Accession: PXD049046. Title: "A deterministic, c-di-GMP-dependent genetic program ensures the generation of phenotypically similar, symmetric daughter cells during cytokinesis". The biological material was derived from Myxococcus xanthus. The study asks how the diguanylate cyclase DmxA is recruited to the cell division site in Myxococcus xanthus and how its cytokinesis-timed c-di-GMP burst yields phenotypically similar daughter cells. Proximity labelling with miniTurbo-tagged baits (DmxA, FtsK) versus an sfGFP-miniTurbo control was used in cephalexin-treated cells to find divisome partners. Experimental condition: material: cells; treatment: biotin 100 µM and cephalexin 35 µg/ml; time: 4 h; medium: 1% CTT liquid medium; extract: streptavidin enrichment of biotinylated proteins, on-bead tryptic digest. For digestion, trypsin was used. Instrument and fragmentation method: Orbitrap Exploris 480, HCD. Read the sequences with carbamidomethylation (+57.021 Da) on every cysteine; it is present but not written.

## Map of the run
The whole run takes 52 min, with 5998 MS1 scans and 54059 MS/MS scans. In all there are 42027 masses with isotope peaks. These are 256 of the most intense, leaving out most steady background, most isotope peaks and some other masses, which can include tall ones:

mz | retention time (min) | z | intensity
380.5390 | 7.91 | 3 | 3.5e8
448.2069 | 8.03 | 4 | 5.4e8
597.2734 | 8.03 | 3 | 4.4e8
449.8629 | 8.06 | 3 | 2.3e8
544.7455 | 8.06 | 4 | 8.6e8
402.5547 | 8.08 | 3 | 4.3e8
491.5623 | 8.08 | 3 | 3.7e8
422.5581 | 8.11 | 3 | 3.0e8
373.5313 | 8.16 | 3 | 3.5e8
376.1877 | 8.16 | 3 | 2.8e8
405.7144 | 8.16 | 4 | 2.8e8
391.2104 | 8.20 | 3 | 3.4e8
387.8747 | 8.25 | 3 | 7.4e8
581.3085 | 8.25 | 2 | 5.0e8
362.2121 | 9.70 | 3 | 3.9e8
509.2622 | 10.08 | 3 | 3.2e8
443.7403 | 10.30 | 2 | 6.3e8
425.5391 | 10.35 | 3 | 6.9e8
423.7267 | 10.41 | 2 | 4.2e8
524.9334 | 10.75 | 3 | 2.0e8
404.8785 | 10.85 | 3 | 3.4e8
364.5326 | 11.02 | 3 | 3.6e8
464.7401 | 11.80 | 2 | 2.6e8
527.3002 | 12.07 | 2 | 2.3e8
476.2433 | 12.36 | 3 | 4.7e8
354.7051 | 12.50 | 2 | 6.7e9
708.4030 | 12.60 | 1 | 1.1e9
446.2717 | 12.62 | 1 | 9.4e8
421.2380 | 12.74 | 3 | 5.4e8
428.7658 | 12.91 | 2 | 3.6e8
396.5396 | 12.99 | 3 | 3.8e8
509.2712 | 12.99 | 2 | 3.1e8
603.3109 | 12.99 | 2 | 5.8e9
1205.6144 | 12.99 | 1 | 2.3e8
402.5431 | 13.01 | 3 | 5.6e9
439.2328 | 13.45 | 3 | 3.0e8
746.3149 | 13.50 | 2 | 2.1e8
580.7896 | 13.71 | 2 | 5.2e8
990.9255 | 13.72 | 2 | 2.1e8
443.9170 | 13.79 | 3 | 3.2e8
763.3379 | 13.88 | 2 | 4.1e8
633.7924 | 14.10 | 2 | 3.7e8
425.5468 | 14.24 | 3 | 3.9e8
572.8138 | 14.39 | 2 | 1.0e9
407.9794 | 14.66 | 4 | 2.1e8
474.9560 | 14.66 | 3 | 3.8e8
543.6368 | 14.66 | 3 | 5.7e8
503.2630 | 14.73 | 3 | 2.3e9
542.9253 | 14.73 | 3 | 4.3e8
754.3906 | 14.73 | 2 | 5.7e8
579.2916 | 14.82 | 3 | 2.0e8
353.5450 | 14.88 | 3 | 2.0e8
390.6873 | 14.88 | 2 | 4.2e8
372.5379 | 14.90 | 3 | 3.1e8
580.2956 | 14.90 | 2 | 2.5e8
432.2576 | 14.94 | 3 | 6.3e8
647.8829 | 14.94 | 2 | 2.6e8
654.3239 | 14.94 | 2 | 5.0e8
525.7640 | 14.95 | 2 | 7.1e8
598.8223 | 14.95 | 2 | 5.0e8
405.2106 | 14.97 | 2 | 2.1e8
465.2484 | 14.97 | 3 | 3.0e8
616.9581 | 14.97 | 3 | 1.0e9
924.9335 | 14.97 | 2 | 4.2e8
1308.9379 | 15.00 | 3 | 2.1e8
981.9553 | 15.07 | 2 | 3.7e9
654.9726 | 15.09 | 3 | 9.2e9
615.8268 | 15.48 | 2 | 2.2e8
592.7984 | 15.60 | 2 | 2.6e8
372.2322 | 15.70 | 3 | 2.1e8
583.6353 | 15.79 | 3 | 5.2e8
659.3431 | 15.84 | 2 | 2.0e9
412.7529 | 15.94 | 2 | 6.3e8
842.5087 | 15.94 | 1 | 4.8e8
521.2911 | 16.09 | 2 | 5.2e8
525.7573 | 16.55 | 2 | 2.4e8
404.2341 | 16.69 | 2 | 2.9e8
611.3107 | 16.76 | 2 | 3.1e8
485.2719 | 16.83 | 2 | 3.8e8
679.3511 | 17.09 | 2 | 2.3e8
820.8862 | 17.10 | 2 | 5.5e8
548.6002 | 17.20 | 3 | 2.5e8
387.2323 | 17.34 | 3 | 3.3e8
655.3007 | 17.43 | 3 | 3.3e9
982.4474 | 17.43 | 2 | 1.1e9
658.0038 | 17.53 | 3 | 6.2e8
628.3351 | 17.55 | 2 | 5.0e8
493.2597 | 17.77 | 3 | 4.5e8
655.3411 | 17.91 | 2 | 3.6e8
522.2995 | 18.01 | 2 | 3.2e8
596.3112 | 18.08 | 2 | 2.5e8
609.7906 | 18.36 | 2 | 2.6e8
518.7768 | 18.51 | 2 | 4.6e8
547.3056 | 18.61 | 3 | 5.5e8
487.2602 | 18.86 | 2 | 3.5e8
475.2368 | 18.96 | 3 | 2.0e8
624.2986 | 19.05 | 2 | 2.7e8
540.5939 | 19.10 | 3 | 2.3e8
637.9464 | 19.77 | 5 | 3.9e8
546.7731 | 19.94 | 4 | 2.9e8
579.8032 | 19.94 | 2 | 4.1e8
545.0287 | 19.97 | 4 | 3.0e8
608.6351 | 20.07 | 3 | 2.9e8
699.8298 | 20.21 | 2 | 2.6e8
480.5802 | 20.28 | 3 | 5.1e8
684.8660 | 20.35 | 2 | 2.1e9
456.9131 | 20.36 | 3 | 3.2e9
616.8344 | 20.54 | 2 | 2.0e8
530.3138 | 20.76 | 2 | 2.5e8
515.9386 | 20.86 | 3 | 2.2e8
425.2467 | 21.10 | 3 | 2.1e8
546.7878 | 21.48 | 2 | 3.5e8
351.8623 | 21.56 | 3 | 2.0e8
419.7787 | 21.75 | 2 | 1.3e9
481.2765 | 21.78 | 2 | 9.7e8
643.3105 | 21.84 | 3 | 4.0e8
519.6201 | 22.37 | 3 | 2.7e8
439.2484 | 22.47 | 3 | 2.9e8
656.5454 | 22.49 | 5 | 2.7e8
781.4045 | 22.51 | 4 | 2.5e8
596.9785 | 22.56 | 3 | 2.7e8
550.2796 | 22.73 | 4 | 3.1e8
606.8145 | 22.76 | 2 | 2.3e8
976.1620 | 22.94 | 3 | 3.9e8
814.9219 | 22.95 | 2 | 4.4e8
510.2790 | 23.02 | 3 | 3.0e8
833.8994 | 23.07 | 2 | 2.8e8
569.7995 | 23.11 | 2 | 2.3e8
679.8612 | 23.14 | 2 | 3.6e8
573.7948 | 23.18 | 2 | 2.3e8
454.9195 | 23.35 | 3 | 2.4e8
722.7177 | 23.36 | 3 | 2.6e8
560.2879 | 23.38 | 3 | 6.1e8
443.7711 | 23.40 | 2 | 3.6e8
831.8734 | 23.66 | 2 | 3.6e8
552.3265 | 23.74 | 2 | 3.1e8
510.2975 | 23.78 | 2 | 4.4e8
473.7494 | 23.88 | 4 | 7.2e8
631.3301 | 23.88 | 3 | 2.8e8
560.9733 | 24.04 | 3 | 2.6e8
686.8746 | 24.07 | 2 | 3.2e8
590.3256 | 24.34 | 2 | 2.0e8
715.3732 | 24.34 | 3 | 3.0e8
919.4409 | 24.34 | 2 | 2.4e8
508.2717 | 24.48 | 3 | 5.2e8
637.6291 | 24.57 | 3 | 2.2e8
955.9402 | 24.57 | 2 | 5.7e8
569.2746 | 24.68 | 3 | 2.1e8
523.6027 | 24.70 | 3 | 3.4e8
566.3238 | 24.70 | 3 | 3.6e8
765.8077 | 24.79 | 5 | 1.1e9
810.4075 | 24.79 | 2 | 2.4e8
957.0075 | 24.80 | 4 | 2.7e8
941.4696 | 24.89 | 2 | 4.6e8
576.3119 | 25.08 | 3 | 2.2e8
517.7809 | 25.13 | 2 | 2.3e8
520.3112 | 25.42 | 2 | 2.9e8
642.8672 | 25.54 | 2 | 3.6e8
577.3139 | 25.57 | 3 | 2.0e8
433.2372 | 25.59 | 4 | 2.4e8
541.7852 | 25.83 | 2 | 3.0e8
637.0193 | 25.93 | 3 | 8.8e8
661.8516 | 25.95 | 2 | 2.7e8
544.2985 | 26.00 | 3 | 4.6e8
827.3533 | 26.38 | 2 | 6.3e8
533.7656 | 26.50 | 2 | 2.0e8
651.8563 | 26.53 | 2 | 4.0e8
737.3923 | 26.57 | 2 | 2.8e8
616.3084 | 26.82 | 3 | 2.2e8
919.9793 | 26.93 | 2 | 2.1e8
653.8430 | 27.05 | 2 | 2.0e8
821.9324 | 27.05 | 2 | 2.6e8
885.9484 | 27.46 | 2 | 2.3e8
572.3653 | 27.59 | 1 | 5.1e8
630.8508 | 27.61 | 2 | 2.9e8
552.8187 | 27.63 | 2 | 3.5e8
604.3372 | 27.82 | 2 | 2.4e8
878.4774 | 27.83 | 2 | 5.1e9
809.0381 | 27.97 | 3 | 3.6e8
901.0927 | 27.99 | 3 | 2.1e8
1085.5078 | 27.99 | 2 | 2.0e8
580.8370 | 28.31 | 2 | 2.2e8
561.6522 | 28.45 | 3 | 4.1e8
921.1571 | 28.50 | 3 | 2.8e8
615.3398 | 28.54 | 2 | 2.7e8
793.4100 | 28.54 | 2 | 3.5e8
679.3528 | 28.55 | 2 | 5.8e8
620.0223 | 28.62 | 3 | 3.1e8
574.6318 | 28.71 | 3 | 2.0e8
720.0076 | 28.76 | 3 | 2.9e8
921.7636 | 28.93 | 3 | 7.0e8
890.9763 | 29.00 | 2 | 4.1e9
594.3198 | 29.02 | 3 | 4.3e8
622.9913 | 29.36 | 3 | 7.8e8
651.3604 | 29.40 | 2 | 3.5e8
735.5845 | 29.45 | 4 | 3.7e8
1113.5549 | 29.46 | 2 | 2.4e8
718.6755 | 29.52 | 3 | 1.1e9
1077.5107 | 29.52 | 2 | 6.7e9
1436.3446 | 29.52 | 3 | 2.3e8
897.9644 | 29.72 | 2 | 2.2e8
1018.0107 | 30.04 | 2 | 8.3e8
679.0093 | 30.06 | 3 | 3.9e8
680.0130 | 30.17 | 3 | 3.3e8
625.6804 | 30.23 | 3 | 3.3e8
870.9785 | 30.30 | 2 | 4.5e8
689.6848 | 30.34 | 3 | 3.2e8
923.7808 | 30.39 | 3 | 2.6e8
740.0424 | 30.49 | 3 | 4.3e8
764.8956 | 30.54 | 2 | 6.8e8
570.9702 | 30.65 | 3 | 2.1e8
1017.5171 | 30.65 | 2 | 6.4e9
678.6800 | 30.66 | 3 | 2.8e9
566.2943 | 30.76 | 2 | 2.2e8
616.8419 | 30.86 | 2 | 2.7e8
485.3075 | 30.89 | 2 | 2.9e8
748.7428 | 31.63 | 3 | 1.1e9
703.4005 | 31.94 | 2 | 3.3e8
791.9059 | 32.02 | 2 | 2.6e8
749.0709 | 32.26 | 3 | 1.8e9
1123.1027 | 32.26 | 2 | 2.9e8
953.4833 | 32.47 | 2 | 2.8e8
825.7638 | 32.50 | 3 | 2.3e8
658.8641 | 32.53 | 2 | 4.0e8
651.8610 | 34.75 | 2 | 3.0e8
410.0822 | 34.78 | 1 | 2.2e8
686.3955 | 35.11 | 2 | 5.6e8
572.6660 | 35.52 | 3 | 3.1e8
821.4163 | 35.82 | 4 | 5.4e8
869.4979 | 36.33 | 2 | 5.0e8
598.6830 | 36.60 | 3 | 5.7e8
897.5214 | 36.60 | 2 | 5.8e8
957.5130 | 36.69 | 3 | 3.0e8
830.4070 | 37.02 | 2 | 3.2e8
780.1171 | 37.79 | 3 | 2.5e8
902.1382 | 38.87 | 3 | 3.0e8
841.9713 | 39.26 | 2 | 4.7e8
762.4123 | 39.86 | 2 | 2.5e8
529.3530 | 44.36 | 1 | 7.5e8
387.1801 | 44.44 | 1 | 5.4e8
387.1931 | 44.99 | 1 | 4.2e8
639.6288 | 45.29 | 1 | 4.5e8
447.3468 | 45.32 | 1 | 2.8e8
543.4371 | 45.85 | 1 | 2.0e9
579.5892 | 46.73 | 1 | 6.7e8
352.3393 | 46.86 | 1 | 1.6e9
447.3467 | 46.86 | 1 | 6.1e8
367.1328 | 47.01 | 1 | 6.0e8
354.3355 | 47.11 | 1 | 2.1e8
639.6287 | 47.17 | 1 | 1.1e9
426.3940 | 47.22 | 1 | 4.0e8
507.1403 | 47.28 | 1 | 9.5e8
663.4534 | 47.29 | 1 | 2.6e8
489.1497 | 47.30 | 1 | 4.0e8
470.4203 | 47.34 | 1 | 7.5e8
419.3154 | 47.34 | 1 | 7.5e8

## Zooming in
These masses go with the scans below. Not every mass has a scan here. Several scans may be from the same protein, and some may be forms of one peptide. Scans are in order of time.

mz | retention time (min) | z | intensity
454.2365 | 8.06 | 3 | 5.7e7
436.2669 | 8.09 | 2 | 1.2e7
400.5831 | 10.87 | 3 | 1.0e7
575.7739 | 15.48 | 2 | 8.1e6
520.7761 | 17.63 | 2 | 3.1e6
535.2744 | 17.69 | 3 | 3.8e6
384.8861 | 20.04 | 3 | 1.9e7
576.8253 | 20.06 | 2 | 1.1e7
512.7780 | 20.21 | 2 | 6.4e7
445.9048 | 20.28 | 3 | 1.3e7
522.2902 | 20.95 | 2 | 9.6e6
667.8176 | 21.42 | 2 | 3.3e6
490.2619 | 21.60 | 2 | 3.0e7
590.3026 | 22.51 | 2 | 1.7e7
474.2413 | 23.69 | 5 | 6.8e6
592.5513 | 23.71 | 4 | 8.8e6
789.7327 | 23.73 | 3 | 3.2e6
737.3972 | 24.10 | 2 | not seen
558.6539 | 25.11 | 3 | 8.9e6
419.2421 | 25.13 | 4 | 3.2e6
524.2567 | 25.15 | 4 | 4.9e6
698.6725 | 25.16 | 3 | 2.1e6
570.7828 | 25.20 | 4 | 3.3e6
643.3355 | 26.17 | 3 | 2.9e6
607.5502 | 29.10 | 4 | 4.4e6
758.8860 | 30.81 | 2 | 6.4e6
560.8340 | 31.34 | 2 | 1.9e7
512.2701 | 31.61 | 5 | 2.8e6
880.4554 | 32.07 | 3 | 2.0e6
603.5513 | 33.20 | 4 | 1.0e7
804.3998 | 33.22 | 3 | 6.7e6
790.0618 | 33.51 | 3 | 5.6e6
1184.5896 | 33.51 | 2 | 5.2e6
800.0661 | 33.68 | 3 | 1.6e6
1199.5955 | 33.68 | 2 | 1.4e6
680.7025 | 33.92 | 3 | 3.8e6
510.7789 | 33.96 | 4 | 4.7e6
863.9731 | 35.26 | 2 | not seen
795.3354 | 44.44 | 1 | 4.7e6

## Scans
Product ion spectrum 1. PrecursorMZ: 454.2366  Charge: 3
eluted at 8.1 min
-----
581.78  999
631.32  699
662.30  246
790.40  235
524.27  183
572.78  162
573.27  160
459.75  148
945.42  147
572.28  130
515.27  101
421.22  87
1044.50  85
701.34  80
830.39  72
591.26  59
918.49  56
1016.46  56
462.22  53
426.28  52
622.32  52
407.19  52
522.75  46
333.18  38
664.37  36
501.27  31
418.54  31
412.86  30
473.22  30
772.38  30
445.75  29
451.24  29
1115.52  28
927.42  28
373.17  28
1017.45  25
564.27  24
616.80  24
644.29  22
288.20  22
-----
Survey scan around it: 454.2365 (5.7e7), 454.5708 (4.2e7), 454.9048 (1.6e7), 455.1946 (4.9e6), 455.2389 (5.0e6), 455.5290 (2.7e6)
Putative IDs: {"VVDEKKAEEDAK": "firm, 99%"}
Fragment matches: 333.18: y3, 462.22: y4, 591.26: y5, 662.30: y6, 790.40: y7, 918.49: y8, 459.75: y8(2+), 524.27: y9(2+), 581.78: y10(2+), 631.32: y11(2+), 421.22: y11(3+), 572.28: b10(2+), 644.29: y6-18, 772.38: y7-18, 451.24: y8-17(2+), 515.27: y9-18(2+), 572.78: y10-18(2+), 573.27: y10-17(2+), 622.32: y11-18(2+), 373.17: int(DEK), 501.27: int(DEKK)

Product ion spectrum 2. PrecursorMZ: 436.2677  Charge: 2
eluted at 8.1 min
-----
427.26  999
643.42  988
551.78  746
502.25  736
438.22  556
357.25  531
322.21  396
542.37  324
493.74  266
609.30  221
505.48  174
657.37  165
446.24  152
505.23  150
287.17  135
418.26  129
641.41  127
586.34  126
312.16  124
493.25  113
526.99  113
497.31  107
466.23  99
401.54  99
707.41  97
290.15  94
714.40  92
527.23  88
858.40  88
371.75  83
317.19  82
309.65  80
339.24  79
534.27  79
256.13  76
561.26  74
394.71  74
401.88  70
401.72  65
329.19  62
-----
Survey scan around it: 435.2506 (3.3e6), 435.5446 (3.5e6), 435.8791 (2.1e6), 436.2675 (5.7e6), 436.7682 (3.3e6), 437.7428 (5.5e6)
Putative IDs: {"EVTGKPIK": "firm, 98%"}
Fragment matches: 357.25: y3, 542.37: y5, 643.42: y6, 322.21: y6(2+), 371.75: y7(2+), 339.24: y3-18, 312.16: b3-18, 707.41: b7-18, 427.26: p-18(2+), 287.17: int(TGK)

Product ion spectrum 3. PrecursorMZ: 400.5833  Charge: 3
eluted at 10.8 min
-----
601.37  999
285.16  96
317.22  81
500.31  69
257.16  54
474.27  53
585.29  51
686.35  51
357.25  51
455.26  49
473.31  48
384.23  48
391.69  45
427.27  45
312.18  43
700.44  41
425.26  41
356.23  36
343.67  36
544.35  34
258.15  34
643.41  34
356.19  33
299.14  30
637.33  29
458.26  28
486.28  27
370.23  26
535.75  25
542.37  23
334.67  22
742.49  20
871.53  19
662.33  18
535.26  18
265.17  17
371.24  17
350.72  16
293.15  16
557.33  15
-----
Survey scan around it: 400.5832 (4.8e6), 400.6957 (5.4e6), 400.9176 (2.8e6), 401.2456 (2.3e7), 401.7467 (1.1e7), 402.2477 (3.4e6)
Against scan 2, this peptide measures about 328.21 Da heavier. Recurring here: scan 2's y3, y5 and y6.
Putative IDs: {"SIKEVTGKPIK": "good, 90%"}
Fragment matches: 357.25: y3, 542.37: y5, 643.41: y6, 742.49: y7, 871.53: y8, 500.31: y9(2+), 458.26: b4, 557.33: b5, 427.27: y8-18(2+)

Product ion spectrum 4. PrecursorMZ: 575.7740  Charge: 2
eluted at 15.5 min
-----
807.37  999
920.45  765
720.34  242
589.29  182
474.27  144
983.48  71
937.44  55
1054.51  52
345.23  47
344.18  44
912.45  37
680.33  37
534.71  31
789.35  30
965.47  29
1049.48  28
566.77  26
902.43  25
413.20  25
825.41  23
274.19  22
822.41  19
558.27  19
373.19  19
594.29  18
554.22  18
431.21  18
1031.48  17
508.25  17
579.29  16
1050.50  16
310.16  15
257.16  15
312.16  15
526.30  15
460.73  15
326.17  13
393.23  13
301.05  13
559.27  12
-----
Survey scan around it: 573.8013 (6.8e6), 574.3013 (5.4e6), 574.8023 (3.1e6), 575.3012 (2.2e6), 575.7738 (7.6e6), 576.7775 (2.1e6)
Putative IDs: {"TEISMDEAVR": "firm, 99%"}
Fragment matches: 274.19: y2, 345.23: y3, 474.27: y4, 589.29: y5, 720.34: y6, 807.37: y7, 920.45: y8, 460.73: y8(2+), 1049.48: y9, 344.18: b3, 431.21: b4, 257.16: y2-17, 789.35: y7-18, 902.43: y8-18, 1031.48: y9-18, 326.17: b3-18, 413.20: b4-18, 566.77: p-18(2+)

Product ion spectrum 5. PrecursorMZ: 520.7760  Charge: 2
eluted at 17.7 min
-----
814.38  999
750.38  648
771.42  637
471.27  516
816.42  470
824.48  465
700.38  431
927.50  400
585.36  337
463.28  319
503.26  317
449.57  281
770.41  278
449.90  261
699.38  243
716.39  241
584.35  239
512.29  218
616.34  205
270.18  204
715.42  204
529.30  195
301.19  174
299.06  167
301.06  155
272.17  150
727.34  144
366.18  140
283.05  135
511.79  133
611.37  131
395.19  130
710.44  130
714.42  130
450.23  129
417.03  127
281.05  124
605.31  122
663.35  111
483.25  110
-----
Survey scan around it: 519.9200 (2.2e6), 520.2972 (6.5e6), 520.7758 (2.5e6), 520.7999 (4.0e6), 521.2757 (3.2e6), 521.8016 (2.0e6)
Putative IDs: {"LLSGQFTM[+15.9949]K": "good, 90%"}
Fragment matches: 395.19: y3, 727.34: y6, 814.38: y7, 663.35: y6-64, 750.38: y7-64
Likely co-fragmented peptide: LGVADLPAQR/2 at m/z 520.30, with 270.18: b3, 471.27: y4, 584.35: y5, 699.38: y6, 770.41: y7

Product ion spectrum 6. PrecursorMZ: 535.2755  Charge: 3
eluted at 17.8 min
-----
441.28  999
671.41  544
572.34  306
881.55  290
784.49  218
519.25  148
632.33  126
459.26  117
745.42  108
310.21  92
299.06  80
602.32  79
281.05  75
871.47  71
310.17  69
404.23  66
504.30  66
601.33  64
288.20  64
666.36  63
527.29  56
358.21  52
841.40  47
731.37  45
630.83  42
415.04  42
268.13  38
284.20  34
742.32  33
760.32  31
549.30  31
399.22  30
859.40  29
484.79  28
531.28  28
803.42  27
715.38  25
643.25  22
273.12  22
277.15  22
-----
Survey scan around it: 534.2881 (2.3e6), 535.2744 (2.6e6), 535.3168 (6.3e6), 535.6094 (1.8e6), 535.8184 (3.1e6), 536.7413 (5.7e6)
Putative IDs: {"EQKCDVVLIDTAGR": "tentative, 45%", "EQKCDVVIIDTAGR": "tentative, 45%"}
Fragment matches under the best match: 404.23: y4, 519.25: y5, 632.33: y6, 745.42: y7, 760.32: b6, 859.40: b7, 643.25: b5-18, 742.32: b6-18, 358.21: a3
Likely co-fragmented peptide: TSPLVLTNPK/2 at m/z 535.32, with 399.22: b4, 459.26: y4, 572.34: y5, 671.41: y6, 784.49: y7, 881.55: y8

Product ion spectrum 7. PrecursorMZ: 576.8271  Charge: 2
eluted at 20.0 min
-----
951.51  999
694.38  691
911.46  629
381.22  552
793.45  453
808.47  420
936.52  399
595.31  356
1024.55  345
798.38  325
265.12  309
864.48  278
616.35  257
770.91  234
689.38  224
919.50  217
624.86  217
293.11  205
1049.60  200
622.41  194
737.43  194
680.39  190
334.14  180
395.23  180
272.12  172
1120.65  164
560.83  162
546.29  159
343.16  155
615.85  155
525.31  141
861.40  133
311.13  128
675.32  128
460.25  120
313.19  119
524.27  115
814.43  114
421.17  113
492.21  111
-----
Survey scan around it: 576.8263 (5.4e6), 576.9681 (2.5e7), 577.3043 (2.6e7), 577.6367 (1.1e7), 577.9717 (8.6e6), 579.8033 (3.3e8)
Putative IDs: {"KLLSGQFTMK": "good, 90%"}
Fragment matches: 798.38: y7, 911.46: y8, 1024.55: y9
Likely co-fragmented peptide: TSYEQAIQADLKPHK/3 at m/z 576.97, with 381.22: y3, 622.41: y5, 737.43: y6, 808.47: y7, 936.52: y8, 1049.60: y9, 1120.65: y10

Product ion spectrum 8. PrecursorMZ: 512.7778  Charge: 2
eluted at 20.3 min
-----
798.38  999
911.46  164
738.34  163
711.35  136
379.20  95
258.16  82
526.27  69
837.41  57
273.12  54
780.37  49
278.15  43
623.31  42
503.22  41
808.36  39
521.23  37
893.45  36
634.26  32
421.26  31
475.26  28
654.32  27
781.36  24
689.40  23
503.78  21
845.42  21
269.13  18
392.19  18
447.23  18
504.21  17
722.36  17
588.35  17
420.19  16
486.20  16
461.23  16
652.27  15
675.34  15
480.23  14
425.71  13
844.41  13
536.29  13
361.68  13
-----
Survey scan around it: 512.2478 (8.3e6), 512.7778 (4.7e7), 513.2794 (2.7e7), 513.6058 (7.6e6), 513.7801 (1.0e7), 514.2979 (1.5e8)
Relative to scan 5, the neutral mass is about 16.00 Da lighter. Shifted by that mass: that scan's y3 to 379.20, y6 to 711.35, y7 to 798.38.
Putative IDs: {"LLSGQFTMK": "firm, 99%"}
Fragment matches: 278.15: y2, 379.20: y3, 526.27: y4, 654.32: y5, 711.35: y6, 798.38: y7, 911.46: y8, 780.37: y7-18, 893.45: y8-18, 447.23: y8-18(2+), 503.78: p-18(2+), 273.12: int(SGQ), 420.19: int(SGQF)
Likely co-fragmented peptide: WVDSDFVR/2 at m/z 512.25, with 421.26: y3, 623.31: y5, 738.34: y6, 837.41: y7

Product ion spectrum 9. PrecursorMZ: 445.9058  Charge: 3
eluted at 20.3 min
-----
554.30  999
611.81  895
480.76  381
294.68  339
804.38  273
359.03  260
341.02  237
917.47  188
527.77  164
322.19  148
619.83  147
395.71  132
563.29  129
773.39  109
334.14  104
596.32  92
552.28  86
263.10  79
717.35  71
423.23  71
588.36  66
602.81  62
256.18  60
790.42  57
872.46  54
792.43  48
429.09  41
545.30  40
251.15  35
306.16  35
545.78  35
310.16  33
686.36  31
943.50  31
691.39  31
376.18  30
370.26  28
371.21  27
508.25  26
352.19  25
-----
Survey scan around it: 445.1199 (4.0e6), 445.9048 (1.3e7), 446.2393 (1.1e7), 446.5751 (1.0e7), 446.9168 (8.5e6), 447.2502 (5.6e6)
Putative IDs: {"IDFAVSDSIGRR": "firm, 99%"}
Fragment matches: 588.36: y5, 294.68: y5(2+), 352.19: y6(2+), 790.42: y7, 395.71: y7(2+), 480.76: y9(2+), 554.30: y10(2+), 611.81: y11(2+), 376.18: b3, 371.21: y3-17, 686.36: y6-17, 773.39: y7-17, 872.46: y8-17, 943.50: y9-17, 545.78: y10-17(2+), 602.81: y11-18(2+), 263.10: int(DF), 334.14: int(DFA)

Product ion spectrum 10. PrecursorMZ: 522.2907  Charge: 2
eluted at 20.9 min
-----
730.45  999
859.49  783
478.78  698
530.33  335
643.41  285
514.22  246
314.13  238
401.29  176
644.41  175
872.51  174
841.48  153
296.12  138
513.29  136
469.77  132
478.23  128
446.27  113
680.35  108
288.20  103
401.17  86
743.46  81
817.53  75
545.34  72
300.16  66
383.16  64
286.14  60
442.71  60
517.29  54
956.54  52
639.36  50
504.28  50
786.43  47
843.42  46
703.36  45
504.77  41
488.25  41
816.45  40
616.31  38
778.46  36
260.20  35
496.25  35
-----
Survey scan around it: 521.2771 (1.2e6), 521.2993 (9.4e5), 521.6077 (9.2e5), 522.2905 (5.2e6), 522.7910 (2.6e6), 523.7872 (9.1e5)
Putative IDs: {"SPESLELIR": "firm, 99%"}
Fragment matches: 288.20: y2, 401.29: y3, 530.33: y4, 643.41: y5, 730.45: y6, 859.49: y7, 956.54: y8, 478.78: y8(2+), 314.13: b3, 401.17: b4, 841.48: y7-18, 469.77: y8-18(2+), 296.12: b3-18, 383.16: b4-18, 496.25: b5-18, 286.14: a3, 513.29: p-18(2+)

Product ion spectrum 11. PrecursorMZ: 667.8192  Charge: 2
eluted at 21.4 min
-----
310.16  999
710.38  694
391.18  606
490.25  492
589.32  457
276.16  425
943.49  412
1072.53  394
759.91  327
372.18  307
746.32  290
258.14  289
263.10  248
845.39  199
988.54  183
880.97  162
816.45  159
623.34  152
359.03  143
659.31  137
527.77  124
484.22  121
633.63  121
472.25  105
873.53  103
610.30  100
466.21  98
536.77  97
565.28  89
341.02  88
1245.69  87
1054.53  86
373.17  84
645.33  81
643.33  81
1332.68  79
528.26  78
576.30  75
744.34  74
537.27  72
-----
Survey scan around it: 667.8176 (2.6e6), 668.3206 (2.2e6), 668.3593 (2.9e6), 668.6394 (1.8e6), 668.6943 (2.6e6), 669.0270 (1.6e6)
Putative IDs: {"DFEK[+226.0776]VVDEK": "good, 90%"}
Fragment matches: 276.16: y2, 391.18: y3, 490.25: y4, 589.32: y5, 943.49: y6, 472.25: y6(2+), 1072.53: y7, 536.77: y7(2+), 610.30: y8(2+), 263.10: b2, 746.32: b4, 845.39: b5, 258.14: y2-18, 373.17: y3-18, 1054.53: y7-18, 527.77: y7-18(2+), 528.26: y7-17(2+), 659.31: p-17(2+), 466.21: int(EK[+226.0776]-18), 484.22: int(EK[+226.0776])

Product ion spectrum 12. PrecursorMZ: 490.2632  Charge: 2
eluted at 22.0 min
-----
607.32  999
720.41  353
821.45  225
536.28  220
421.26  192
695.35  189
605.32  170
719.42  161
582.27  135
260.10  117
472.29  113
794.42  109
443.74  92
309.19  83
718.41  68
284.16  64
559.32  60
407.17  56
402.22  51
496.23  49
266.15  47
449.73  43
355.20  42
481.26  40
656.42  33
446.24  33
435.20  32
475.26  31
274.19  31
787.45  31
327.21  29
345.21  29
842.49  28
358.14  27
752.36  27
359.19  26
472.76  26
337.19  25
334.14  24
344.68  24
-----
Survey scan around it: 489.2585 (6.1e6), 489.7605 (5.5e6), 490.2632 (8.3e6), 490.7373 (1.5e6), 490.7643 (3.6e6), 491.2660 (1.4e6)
Putative IDs: {"GTTIADFVR": "firm, 99%"}
Fragment matches: 274.19: y2, 421.26: y3, 536.28: y4, 607.32: y5, 720.41: y6, 821.45: y7, 402.22: y7-18(2+), 355.20: b4-18, 481.26: p-18(2+), 334.14: int(ADF)

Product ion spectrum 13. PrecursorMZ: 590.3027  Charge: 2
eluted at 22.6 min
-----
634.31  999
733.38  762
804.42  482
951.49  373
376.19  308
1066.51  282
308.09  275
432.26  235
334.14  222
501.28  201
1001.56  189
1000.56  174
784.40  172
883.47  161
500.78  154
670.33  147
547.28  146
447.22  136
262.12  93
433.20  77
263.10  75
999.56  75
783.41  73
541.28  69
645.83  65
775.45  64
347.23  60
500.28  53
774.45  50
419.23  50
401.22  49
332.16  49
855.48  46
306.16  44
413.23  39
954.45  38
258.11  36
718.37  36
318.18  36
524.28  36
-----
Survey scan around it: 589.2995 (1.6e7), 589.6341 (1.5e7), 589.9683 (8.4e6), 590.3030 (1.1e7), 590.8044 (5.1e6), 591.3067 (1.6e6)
Compared with scan 9, this peptide measures about 156.10 Da lighter. Recurring here: that scan's b3. Moved by the same mass: that scan's y5 to 432.26 (y4 here), y7 to 634.31 (y6 here).
Putative IDs: {"IDFAVSDSIGR": "firm, 99%"}
Fragment matches: 432.26: y4, 547.28: y5, 634.31: y6, 733.38: y7, 804.42: y8, 951.49: y9, 1066.51: y10, 376.19: b3, 447.22: b4, 419.23: a4, 318.18: int(FAV), 334.14: int(DFA)

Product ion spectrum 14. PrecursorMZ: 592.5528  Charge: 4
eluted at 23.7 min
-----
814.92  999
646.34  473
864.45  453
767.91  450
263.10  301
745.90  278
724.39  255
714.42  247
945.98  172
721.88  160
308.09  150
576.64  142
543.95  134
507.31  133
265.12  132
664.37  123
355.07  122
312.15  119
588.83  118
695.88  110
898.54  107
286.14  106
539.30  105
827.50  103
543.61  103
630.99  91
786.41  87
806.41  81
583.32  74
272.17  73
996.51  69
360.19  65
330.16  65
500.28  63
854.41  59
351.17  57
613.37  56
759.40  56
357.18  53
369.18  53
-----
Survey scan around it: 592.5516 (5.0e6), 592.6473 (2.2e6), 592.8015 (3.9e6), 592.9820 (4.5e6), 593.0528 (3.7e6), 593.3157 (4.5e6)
Putative IDs: {"FDLTYVGEDNAEHRPVVLHR": "good, 90%"}
Fragment matches: 507.31: y8(2+), 664.37: y11(2+), 721.88: y12(2+), 786.41: y13(2+), 814.92: y14(2+), 543.61: y14(3+), 864.45: y15(2+), 576.64: y15(3+), 945.98: y16(2+), 630.99: y16(3+), 996.51: y17(2+), 263.10: b2, 806.41: y14-17(2+), 265.12: int(TY), 286.14: int(VGE), 312.15: int(DLT-18), 330.16: int(DLT), 543.95: y14(3+) 13C

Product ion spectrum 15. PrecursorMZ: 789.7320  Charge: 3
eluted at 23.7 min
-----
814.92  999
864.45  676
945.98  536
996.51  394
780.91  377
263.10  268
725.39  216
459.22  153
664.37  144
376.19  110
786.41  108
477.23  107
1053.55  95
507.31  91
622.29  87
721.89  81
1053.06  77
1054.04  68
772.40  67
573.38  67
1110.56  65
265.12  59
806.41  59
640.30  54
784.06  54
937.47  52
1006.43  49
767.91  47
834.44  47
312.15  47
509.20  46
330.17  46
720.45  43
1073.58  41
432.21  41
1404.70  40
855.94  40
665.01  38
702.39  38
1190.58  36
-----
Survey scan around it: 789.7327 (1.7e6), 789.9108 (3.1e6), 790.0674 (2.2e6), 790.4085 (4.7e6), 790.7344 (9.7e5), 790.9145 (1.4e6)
The same neutral mass as scan 14, in a different charge state and at about the same time. Shared peaks include scan 14's y8(2+), y11(2+), y12(2+), y13(2+), y14(2+), y15(2+), y16(2+) and y17(2+).
Putative IDs: {"FDLTYVGEDNAEHRPVVLHR": "firm, 99%"}
Fragment matches: 720.45: y6, 507.31: y8(2+), 664.37: y11(2+), 721.89: y12(2+), 786.41: y13(2+), 814.92: y14(2+), 864.45: y15(2+), 945.98: y16(2+), 996.51: y17(2+), 1110.56: y19(2+), 263.10: b2, 376.19: b3, 477.23: b4, 640.30: b5, 806.41: y14-17(2+), 855.94: y15-17(2+), 937.47: y16-17(2+), 459.22: b4-18, 622.29: b5-18, 784.06: p-17(3+), 265.12: int(TY), 330.17: int(DLT)
Likely co-fragmented peptide: EYGREEIEAITLR/2 at m/z 789.91, with 573.38: y5, 1073.58: y9, 1190.58: b10, 1404.70: b12

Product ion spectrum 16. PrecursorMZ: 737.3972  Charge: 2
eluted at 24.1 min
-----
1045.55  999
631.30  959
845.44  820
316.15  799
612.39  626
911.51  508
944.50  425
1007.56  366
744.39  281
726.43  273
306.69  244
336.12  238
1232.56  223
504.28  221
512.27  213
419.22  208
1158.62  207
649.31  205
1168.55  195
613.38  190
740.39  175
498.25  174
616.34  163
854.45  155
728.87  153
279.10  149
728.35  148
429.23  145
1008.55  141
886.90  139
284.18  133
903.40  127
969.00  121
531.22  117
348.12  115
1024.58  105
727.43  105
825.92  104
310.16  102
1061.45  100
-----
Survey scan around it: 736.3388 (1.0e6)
Putative IDs: {"SDIITVTLPDGSQK": "good, 90%"}
Fragment matches: 419.22: y4, 631.30: y6, 744.39: y7, 845.44: y8, 944.50: y9, 1045.55: y10, 316.15: b3, 512.27: b5-18

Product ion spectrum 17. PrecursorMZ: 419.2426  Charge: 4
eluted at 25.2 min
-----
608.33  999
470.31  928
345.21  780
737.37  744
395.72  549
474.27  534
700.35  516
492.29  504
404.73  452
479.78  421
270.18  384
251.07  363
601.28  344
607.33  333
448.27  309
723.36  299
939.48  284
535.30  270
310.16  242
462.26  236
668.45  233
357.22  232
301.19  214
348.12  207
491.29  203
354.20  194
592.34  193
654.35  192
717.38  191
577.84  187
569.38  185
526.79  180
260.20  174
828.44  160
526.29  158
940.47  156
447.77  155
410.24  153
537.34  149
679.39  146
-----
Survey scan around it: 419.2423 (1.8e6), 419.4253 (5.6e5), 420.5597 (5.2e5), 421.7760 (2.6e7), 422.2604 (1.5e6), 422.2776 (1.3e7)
Putative IDs: {"KLDEDVKLQIFTPK": "firm, 99%"}
Fragment matches: 345.21: y3, 492.29: y4, 537.34: y9(2+), 357.22: b3, 601.28: b5, 700.35: b6, 828.44: b7, 535.30: b9(2+), 474.27: y4-18, 462.26: b8-18(2+), 526.29: b9-18(2+), 526.79: b9-17(2+)

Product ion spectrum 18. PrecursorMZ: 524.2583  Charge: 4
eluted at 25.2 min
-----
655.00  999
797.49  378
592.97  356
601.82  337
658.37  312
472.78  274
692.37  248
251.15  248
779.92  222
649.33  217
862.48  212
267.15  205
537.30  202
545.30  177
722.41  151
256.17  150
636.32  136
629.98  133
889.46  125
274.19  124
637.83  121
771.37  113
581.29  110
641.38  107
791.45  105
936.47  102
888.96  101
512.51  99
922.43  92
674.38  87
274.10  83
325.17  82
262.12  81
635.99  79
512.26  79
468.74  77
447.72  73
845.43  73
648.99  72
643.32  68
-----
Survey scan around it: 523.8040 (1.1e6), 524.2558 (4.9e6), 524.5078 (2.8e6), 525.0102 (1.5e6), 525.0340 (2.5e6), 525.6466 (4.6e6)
Putative IDs: {"MGESMDKLEEFRPAGLAGR": "firm, 99%"}
Fragment matches: 641.38: y7, 797.49: y8, 472.78: y9(2+), 537.30: y10(2+), 601.82: y11(2+), 658.37: y12(2+), 722.41: y13(2+), 779.92: y14(2+), 845.43: y15(2+), 888.96: y16(2+), 592.97: y16(3+), 635.99: y17(3+), 655.00: y18(3+), 274.10: int(GES), 636.32: y17(3+) 13C

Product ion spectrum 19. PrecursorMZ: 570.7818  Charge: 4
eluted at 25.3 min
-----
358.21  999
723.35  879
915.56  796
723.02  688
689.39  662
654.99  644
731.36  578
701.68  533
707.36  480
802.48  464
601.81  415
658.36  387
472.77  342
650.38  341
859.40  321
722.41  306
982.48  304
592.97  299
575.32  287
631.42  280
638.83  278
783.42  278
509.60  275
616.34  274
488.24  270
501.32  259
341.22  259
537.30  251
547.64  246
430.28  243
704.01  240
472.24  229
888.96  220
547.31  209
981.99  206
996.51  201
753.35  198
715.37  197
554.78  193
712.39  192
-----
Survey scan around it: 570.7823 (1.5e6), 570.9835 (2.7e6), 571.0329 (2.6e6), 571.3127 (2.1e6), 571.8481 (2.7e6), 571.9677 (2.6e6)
Compared with scan 18, the neutral mass is about 186.09 Da heavier. Recurring here: that scan's y9(2+), y10(2+), y11(2+), y12(2+), y13(2+), y16(2+), y16(3+) and y18(3+).
Putative IDs: {"LGM[+15.9949]GESMDKLEEFRPAGLAGR": "good, 85%"}
Fragment matches: 472.77: y9(2+), 537.30: y10(2+), 601.81: y11(2+), 658.36: y12(2+), 722.41: y13(2+), 888.96: y16(2+), 592.97: y16(3+), 981.99: y18(2+), 654.99: y18(3+), 704.01: y19(3+), 723.02: y20(3+), 554.78: p-64(4+)

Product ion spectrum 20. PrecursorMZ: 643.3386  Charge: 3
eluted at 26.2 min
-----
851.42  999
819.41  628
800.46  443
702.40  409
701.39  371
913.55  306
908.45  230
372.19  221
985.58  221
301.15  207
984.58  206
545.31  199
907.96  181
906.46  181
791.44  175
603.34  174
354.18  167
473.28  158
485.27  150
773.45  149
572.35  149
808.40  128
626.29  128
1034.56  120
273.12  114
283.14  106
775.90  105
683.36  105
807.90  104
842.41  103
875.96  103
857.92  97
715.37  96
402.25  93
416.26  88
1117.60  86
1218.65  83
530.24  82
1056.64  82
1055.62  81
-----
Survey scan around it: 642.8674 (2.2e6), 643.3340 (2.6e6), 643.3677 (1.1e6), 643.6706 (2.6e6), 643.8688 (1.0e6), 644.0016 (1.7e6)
Putative IDs: {"LLSGQFTM[+15.9949]KDFVEQIR": "firm, 99%"}
Fragment matches: 416.26: y3, 545.31: y4, 791.44: y6, 906.46: y7, 1034.56: y8, 715.37: y11(2+), 807.90: y13(2+), 851.42: y14(2+), 907.96: y15(2+), 1117.60: y9-64, 1218.65: y10-64, 683.36: y11-64(2+), 775.90: y13-64(2+), 819.41: y14-64(2+), 842.41: y14-18(2+), 875.96: y15-64(2+), 273.12: int(SGQ), 808.40: y13(2+) 13C, 908.45: y15(2+) 13C
Likely co-fragmented peptide: SAAAALVEVAVQR/2 at m/z 642.87, with 301.15: b4, 372.19: b5, 402.25: y3, 473.28: y4, 485.27: b6, 572.35: y5, 701.39: y6, 800.46: y7, 913.55: y8, 1055.62: y10

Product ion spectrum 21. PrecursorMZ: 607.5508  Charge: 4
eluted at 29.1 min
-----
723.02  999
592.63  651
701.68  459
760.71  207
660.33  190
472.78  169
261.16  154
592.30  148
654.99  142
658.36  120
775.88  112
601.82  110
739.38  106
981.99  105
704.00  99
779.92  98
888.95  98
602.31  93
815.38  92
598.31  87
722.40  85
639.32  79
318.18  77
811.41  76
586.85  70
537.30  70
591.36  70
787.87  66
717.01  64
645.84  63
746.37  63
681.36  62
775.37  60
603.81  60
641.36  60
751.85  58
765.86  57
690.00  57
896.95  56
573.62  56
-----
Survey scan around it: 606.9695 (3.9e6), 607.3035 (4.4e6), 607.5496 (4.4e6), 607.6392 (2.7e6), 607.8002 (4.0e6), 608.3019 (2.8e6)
Against scan 19, the neutral mass is about 147.08 Da heavier. The peaks in common include that scan's y10(2+), y11(2+), y12(2+), y16(2+), y18(2+), y18(3+), y19(3+) and y20(3+).
Putative IDs: {"FLGM[+15.9949]GESMDKLEEFRPAGLAGR": "fair, 80%", "FLGMGESM[+15.9949]DKLEEFRPAGLAGR": "speculative, 20%"}
Fragment matches under the best match: 472.78: y9(2+), 537.30: y10(2+), 601.82: y11(2+), 658.36: y12(2+), 779.92: y14(2+), 888.95: y16(2+), 981.99: y18(2+), 654.99: y18(3+), 704.00: y19(3+), 723.02: y20(3+), 760.71: y21(3+), 261.16: b2, 318.18: b3

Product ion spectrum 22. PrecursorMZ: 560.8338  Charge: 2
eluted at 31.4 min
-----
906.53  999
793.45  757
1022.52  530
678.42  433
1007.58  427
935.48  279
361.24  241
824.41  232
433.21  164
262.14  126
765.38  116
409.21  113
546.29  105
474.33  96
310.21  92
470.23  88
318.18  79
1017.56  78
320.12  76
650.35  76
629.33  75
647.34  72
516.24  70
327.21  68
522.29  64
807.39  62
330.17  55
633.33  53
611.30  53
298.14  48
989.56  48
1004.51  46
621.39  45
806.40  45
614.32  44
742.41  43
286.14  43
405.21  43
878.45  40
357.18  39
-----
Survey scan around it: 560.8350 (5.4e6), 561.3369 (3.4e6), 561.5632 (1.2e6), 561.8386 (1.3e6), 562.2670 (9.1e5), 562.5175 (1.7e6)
Putative IDs: {"LTLDGFILTK": "firm, 99%"}
Fragment matches: 361.24: y3, 474.33: y4, 621.39: y5, 678.42: y6, 793.45: y7, 906.53: y8, 1007.58: y9, 647.34: b6, 989.56: y9-18, 310.21: b3-18, 629.33: b6-18, 742.41: b7-18, 286.14: int(LDG), 318.18: int(GFI), 320.12: int(DGF), 330.17: int(TLD), 433.21: int(LDGF)

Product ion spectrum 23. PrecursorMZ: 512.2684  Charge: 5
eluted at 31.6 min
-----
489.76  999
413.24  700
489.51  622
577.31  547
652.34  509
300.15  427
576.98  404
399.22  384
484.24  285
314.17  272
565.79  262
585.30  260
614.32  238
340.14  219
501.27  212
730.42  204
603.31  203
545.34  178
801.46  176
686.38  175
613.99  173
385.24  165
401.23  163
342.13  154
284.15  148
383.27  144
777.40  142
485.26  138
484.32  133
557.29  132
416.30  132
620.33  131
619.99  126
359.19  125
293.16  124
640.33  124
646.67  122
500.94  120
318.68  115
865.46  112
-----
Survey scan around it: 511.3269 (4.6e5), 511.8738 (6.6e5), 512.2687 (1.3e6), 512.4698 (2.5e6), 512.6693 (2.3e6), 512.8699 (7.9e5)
Putative IDs: {"EKPFTPEDLEKIEAEANAELKR": "firm, 99%"}
Fragment matches: 416.30: y3, 545.34: y4, 730.42: y6, 801.46: y7, 401.23: y7(2+), 501.27: y9(2+), 565.79: y10(2+), 686.38: y12(2+), 500.94: y13(3+), 576.98: y15(3+), 619.99: y16(3+), 652.34: y17(3+), 603.31: b5, 585.30: b5-18, 293.16: b5-18(2+), 314.17: int(IEA), 342.13: int(PED), 577.31: y15(3+) 13C

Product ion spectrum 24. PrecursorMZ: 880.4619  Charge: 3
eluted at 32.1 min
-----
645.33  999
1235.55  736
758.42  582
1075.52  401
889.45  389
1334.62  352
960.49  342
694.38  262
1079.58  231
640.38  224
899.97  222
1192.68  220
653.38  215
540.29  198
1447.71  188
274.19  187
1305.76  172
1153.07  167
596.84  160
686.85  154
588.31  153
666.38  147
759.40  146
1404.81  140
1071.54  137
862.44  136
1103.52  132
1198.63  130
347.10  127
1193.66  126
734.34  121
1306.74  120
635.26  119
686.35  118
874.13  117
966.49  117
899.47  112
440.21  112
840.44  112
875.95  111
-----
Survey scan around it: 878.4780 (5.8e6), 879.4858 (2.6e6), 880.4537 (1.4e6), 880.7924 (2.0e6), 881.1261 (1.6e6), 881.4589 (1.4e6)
Putative IDs: {"IKGNVQPDNILLVCDAMIGQDAVR": "firm, 99%"}
Fragment matches: 274.19: y2, 588.31: y5, 645.33: y6, 758.42: y7, 889.45: y8, 960.49: y9, 1075.52: y10, 1235.55: y11, 1334.62: y12, 1447.71: y13, 640.38: b6, 966.49: b9, 1079.58: b10, 540.29: b10(2+), 1192.68: b11, 596.84: b11(2+), 1305.76: b12, 653.38: b12(2+), 1404.81: b13, 840.44: b15(2+), 875.95: b16(2+), 347.10: int(CDA), 440.21: int(VQPD), 666.38: int(PDNILL)

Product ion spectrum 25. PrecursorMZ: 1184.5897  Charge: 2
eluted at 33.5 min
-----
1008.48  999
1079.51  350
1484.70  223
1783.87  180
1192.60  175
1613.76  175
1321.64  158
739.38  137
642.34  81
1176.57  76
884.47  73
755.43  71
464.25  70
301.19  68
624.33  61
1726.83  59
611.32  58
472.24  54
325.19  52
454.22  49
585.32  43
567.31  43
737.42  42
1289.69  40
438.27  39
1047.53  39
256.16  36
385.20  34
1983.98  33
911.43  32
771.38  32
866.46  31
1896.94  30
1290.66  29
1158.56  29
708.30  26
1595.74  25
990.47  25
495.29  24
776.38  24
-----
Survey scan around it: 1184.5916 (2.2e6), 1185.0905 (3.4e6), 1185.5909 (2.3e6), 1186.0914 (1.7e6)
Putative IDs: {"AALESLGLEYELAPGDGAFYGPK": "firm, 99%"}
Fragment matches: 301.19: y3, 464.25: y4, 611.32: y5, 739.38: y7, 911.43: y9, 1008.48: y10, 1079.51: y11, 1192.60: y12, 1321.64: y13, 1484.70: y14, 1613.76: y15, 1726.83: y16, 1783.87: y17, 1896.94: y18, 1983.98: y19, 256.16: b3, 385.20: b4, 472.24: b5, 585.32: b6, 642.34: b7, 755.43: b8, 884.47: b9, 1047.53: b10, 1176.57: b11, 990.47: y10-18, 1595.74: y15-18, 454.22: b5-18, 567.31: b6-18, 624.33: b7-18, 737.42: b8-18, 866.46: b9-18, 1158.56: b11-18

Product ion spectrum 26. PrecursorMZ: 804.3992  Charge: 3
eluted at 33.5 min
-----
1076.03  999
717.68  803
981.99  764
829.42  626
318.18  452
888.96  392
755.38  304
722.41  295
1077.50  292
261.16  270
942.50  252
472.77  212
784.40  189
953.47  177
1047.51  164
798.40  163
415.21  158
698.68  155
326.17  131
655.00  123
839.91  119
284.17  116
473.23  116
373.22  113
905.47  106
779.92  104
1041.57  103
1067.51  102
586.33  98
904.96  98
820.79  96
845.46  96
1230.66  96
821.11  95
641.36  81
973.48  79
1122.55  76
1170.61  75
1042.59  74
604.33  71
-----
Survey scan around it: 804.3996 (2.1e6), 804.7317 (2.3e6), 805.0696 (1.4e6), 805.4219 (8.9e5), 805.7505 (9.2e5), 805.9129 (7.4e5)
Relative to scan 18, the neutral mass is about 317.17 Da heavier. Shared peaks include that scan's y7, y9(2+), y13(2+), y14(2+) and y16(2+).
Putative IDs: {"FLGMGESMDKLEEFRPAGLAGR": "good, 90%"}
Fragment matches: 641.36: y7, 472.77: y9(2+), 722.41: y13(2+), 779.92: y14(2+), 845.46: y15(2+), 888.96: y16(2+), 953.47: y17(2+), 981.99: y18(2+), 1047.51: y19(2+), 698.68: y19(3+), 1076.03: y20(2+), 717.68: y20(3+), 755.38: y21(3+), 261.16: b2, 318.18: b3, 973.48: y18-17(2+), 1067.51: y20-17(2+), 798.40: p-18(3+)
Likely co-fragmented peptide: ELTFLLQGPDQEVLPAYVDHK/3 at m/z 804.76, with 284.17: y2, 604.33: b5, 829.42: y7, 942.50: y8, 1041.57: y9, 1170.61: y10

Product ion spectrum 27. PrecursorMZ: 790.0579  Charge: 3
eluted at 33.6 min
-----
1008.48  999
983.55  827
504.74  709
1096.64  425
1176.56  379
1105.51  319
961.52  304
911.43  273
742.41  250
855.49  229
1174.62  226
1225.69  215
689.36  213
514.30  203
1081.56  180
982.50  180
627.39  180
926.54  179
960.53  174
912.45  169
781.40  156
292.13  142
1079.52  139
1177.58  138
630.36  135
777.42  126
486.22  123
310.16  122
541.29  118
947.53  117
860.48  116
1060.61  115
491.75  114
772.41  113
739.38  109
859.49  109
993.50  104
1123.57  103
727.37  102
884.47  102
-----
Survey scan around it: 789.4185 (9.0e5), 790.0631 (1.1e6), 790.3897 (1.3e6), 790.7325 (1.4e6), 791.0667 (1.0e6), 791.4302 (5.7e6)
Same neutral mass as scan 25, in a different charge state and at about the same time. Shared peaks include that scan's b9, b11, y7, y9, y10 and y11.
Putative IDs: {"AALESLGLEYELAPGDGAFYGPK": "good, 90%"}
Fragment matches: 739.38: y7, 911.43: y9, 1008.48: y10, 504.74: y10(2+), 1079.52: y11, 884.47: b9, 1176.56: b11

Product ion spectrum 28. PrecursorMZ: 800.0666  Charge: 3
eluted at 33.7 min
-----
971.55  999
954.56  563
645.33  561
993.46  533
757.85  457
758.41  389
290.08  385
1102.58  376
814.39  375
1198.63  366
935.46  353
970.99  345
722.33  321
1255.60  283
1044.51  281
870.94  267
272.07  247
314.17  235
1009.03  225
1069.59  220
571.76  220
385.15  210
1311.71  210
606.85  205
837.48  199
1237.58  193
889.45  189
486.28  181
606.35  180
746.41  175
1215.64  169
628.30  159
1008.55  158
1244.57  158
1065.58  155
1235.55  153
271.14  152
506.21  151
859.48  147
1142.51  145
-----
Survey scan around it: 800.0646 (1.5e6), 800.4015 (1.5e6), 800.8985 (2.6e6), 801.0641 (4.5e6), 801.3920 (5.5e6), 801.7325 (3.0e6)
Against scan 24, the neutral mass is about 241.19 Da lighter. Shared peaks include that scan's y6, y7, y8 and y11.
Putative IDs: {"GNVQPDNILLVCDAMIGQDAVR": "tentative, 60%"}
Fragment matches: 645.33: y6, 758.41: y7, 889.45: y8, 1235.55: y11, 271.14: b3, 628.30: y6-17
Likely co-fragmented peptide: ECIEDPERLLLDV/2 at m/z 800.89, with 290.08: b2, 954.56: y8, 1069.59: y9, 1142.51: b9, 1198.63: y10, 1255.60: b10, 1311.71: y11

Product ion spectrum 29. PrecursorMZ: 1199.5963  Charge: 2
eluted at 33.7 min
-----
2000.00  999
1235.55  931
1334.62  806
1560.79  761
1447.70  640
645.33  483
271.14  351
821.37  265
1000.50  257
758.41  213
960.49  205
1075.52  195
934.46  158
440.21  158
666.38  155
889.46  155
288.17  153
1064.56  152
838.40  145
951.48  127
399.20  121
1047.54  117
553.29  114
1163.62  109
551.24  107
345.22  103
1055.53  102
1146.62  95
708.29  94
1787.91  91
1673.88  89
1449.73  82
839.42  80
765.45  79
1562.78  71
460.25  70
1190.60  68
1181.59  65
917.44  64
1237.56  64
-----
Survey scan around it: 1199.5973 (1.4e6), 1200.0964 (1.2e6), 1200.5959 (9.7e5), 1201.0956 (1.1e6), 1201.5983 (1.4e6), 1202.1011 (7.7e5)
Against scan 24, this peptide measures about 241.19 Da lighter. Shared peaks include scan 24's y6, y7, y8, y9, y10, y11, y12 and y13. Moved by the same mass: scan 24's b6 to 399.20 (b4 here), b10 to 838.40 (b8 here), b11 to 951.48 (b9 here), b12 to 1064.56 (b10 here).
Putative IDs: {"GNVQPDNILLVCDAMIGQDAVR": "firm, 99%"}
Fragment matches: 345.22: y3, 460.25: y4, 645.33: y6, 758.41: y7, 889.46: y8, 960.49: y9, 1075.52: y10, 1235.55: y11, 1334.62: y12, 1447.70: y13, 1560.79: y14, 1673.88: y15, 1787.91: y16, 2000.00: y18, 1000.50: y18(2+), 271.14: b3, 399.20: b4, 838.40: b8, 951.48: b9, 1064.56: b10, 1055.53: y19-18(2+), 708.29: b7-17, 821.37: b8-17, 934.46: b9-17, 1047.54: b10-17, 1146.62: b11-17, 1190.60: p-18(2+), 440.21: int(VQPD), 666.38: int(PDNILL)

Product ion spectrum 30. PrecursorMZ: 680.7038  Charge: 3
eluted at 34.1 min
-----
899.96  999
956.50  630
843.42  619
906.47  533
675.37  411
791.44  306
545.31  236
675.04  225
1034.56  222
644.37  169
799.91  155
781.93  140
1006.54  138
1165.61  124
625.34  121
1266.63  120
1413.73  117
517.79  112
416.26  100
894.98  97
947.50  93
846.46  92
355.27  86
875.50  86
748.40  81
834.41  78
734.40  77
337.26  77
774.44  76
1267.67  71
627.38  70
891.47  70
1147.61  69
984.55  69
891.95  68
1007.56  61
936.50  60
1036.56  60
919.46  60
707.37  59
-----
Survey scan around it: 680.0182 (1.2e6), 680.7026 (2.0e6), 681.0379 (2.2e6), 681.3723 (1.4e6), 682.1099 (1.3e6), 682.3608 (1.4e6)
Relative to scan 20, the neutral mass is about 112.10 Da heavier. The peaks in common include that scan's y3, y4, y6, y7 and y8.
Putative IDs: {"KLLSGQFTMKDFVEQIR": "firm, 99%"}
Fragment matches: 416.26: y3, 545.31: y4, 644.37: y5, 791.44: y6, 906.47: y7, 1034.56: y8, 517.79: y8(2+), 1165.61: y9, 1413.73: y11, 707.37: y11(2+), 799.91: y13(2+), 843.42: y14(2+), 899.96: y15(2+), 956.50: y16(2+), 355.27: b3, 627.38: b6, 875.50: b8, 1006.54: b9, 625.34: b11(2+), 748.40: b13(2+), 1147.61: y9-18, 834.41: y14-18(2+), 947.50: y16-18(2+), 337.26: b3-18, 675.04: p-17(3+), 675.37: p-17(3+) 13C

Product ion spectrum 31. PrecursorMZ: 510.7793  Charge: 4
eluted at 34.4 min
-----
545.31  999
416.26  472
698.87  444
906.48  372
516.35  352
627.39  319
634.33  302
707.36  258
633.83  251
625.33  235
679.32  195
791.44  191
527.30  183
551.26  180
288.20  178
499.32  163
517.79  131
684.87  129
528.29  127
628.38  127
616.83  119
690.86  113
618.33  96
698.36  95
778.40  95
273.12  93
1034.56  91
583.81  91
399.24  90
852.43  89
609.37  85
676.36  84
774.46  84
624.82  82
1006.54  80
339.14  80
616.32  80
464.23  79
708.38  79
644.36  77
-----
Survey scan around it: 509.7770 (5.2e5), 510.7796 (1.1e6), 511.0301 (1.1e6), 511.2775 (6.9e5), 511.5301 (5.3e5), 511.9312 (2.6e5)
Same neutral mass as scan 30, in a different charge state and at about the same time. The peaks in common include scan 30's y3, y4, y5, y6, y7, y8, y8(2+) and y11(2+).
Putative IDs: {"KLLSGQFTMKDFVEQIR": "firm, 99%"}
Fragment matches: 288.20: y2, 416.26: y3, 545.31: y4, 644.36: y5, 791.44: y6, 906.48: y7, 1034.56: y8, 517.79: y8(2+), 633.83: y10(2+), 707.36: y11(2+), 499.32: b5, 627.39: b6, 774.46: b7, 1006.54: b9, 625.33: b11(2+), 698.87: b12(2+), 399.24: y3-17, 527.30: y4-18, 624.82: y10-18(2+), 698.36: y11-18(2+), 609.37: b6-18, 616.32: b11-18(2+), 616.83: b11-17(2+), 273.12: int(SGQ), 634.33: y10(2+) 13C

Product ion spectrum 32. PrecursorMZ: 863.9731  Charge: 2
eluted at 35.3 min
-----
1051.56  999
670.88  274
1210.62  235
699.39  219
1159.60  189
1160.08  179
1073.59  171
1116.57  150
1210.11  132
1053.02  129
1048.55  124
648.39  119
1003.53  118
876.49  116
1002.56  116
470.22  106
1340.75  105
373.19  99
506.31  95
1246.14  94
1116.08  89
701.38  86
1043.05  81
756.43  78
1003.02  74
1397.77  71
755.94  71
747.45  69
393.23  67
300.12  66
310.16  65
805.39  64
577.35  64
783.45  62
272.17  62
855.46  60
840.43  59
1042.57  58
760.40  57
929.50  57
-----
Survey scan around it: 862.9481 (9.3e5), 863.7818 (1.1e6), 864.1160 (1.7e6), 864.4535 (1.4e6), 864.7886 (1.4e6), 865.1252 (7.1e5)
Putative IDs: {"ESIGPGLAK[+226.0776]AALFAR": "good, 90%"}
Fragment matches: 393.23: y3, 506.31: y4, 577.35: y5, 648.39: y6, 1002.56: y7, 1073.59: y8, 1340.75: y11, 670.88: y11(2+), 1397.77: y12, 699.39: y12(2+), 755.94: y13(2+), 855.46: p-17(2+)

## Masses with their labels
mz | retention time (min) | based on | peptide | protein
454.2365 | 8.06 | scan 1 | VVDEKKAEEDAK | ffh
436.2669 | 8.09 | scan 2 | EVTGKPIK | ffh
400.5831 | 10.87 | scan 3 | SIKEVTGKPIK | ffh
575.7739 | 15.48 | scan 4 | TEISMDEAVR | thrS
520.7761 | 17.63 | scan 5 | LLSGQFTM[+15.9949]K | ffh
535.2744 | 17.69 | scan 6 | EQKCDVVLIDTAGR (I or L uncertain) | ffh
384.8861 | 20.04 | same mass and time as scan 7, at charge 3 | KLLSGQFTMK | ffh
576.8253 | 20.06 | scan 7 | KLLSGQFTMK | ffh
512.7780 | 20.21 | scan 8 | LLSGQFTMK | ffh
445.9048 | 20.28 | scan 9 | IDFAVSDSIGRR | thrS
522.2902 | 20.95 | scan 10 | SPESLELIR | thrS
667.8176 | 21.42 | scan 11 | DFEK[+226.0776]VVDEK | ffh
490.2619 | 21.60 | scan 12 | GTTIADFVR | thrS
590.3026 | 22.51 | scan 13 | IDFAVSDSIGR | thrS
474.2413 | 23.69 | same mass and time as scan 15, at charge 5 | FDLTYVGEDNAEHRPVVLHR | thrS
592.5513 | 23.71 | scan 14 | FDLTYVGEDNAEHRPVVLHR | thrS
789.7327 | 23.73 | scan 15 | FDLTYVGEDNAEHRPVVLHR | thrS
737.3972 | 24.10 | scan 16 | SDIITVTLPDGSQK | thrS
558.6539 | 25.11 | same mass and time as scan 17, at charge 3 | KLDEDVKLQIFTPK | thrS
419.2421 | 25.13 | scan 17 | KLDEDVKLQIFTPK | thrS
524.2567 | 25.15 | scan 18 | MGESMDKLEEFRPAGLAGR | ffh
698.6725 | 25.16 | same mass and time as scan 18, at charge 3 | MGESMDKLEEFRPAGLAGR | ffh
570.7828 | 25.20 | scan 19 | LGM[+15.9949]GESMDKLEEFRPAGLAGR | ffh
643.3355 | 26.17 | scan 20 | LLSGQFTM[+15.9949]KDFVEQIR | ffh
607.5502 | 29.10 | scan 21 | FLGM[+15.9949]GESMDKLEEFRPAGLAGR (site uncertain) | ffh
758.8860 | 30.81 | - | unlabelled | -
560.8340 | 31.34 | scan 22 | LTLDGFILTK | ffh
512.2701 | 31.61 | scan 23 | EKPFTPEDLEKIEAEANAELKR | thrS
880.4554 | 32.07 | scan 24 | IKGNVQPDNILLVCDAMIGQDAVR | ffh
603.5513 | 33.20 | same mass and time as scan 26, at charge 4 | FLGMGESMDKLEEFRPAGLAGR | ffh
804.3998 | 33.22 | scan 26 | FLGMGESMDKLEEFRPAGLAGR | ffh
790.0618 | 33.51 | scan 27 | AALESLGLEYELAPGDGAFYGPK | thrS
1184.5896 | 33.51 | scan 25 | AALESLGLEYELAPGDGAFYGPK | thrS
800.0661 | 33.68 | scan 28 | GNVQPDNILLVCDAMIGQDAVR (uncertain) | ffh, if the peptide is right
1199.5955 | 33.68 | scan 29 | GNVQPDNILLVCDAMIGQDAVR | ffh
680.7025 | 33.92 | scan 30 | KLLSGQFTMKDFVEQIR | ffh
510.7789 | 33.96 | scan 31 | KLLSGQFTMKDFVEQIR | ffh
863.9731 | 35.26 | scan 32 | ESIGPGLAK[+226.0776]AALFAR | thrS
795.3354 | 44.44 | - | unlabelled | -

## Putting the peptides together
- Scans 1, 2, 3, 5, 6, 7, 8, 11, 18, 19, 20, 21, 22, 24, 26, 29, 30 and 31: 15 peptides of Signal recognition particle protein (ffh, Q1D2W0). These scans cover residues 190-203, 217-240, 249-258, 270-302 and 315-347 of its 548 residues. Scan 28 may belong here too.
- Scans 4, 9, 10, 12, 13, 14, 15, 16, 17, 23, 25, 27 and 32: 11 peptides of Threonine--tRNA ligase (thrS, Q1D6E3). These scans cover residues 2-15, 20-43, 54-76, 113-134, 141-150, 450-484 and 500-519 of its 642 residues.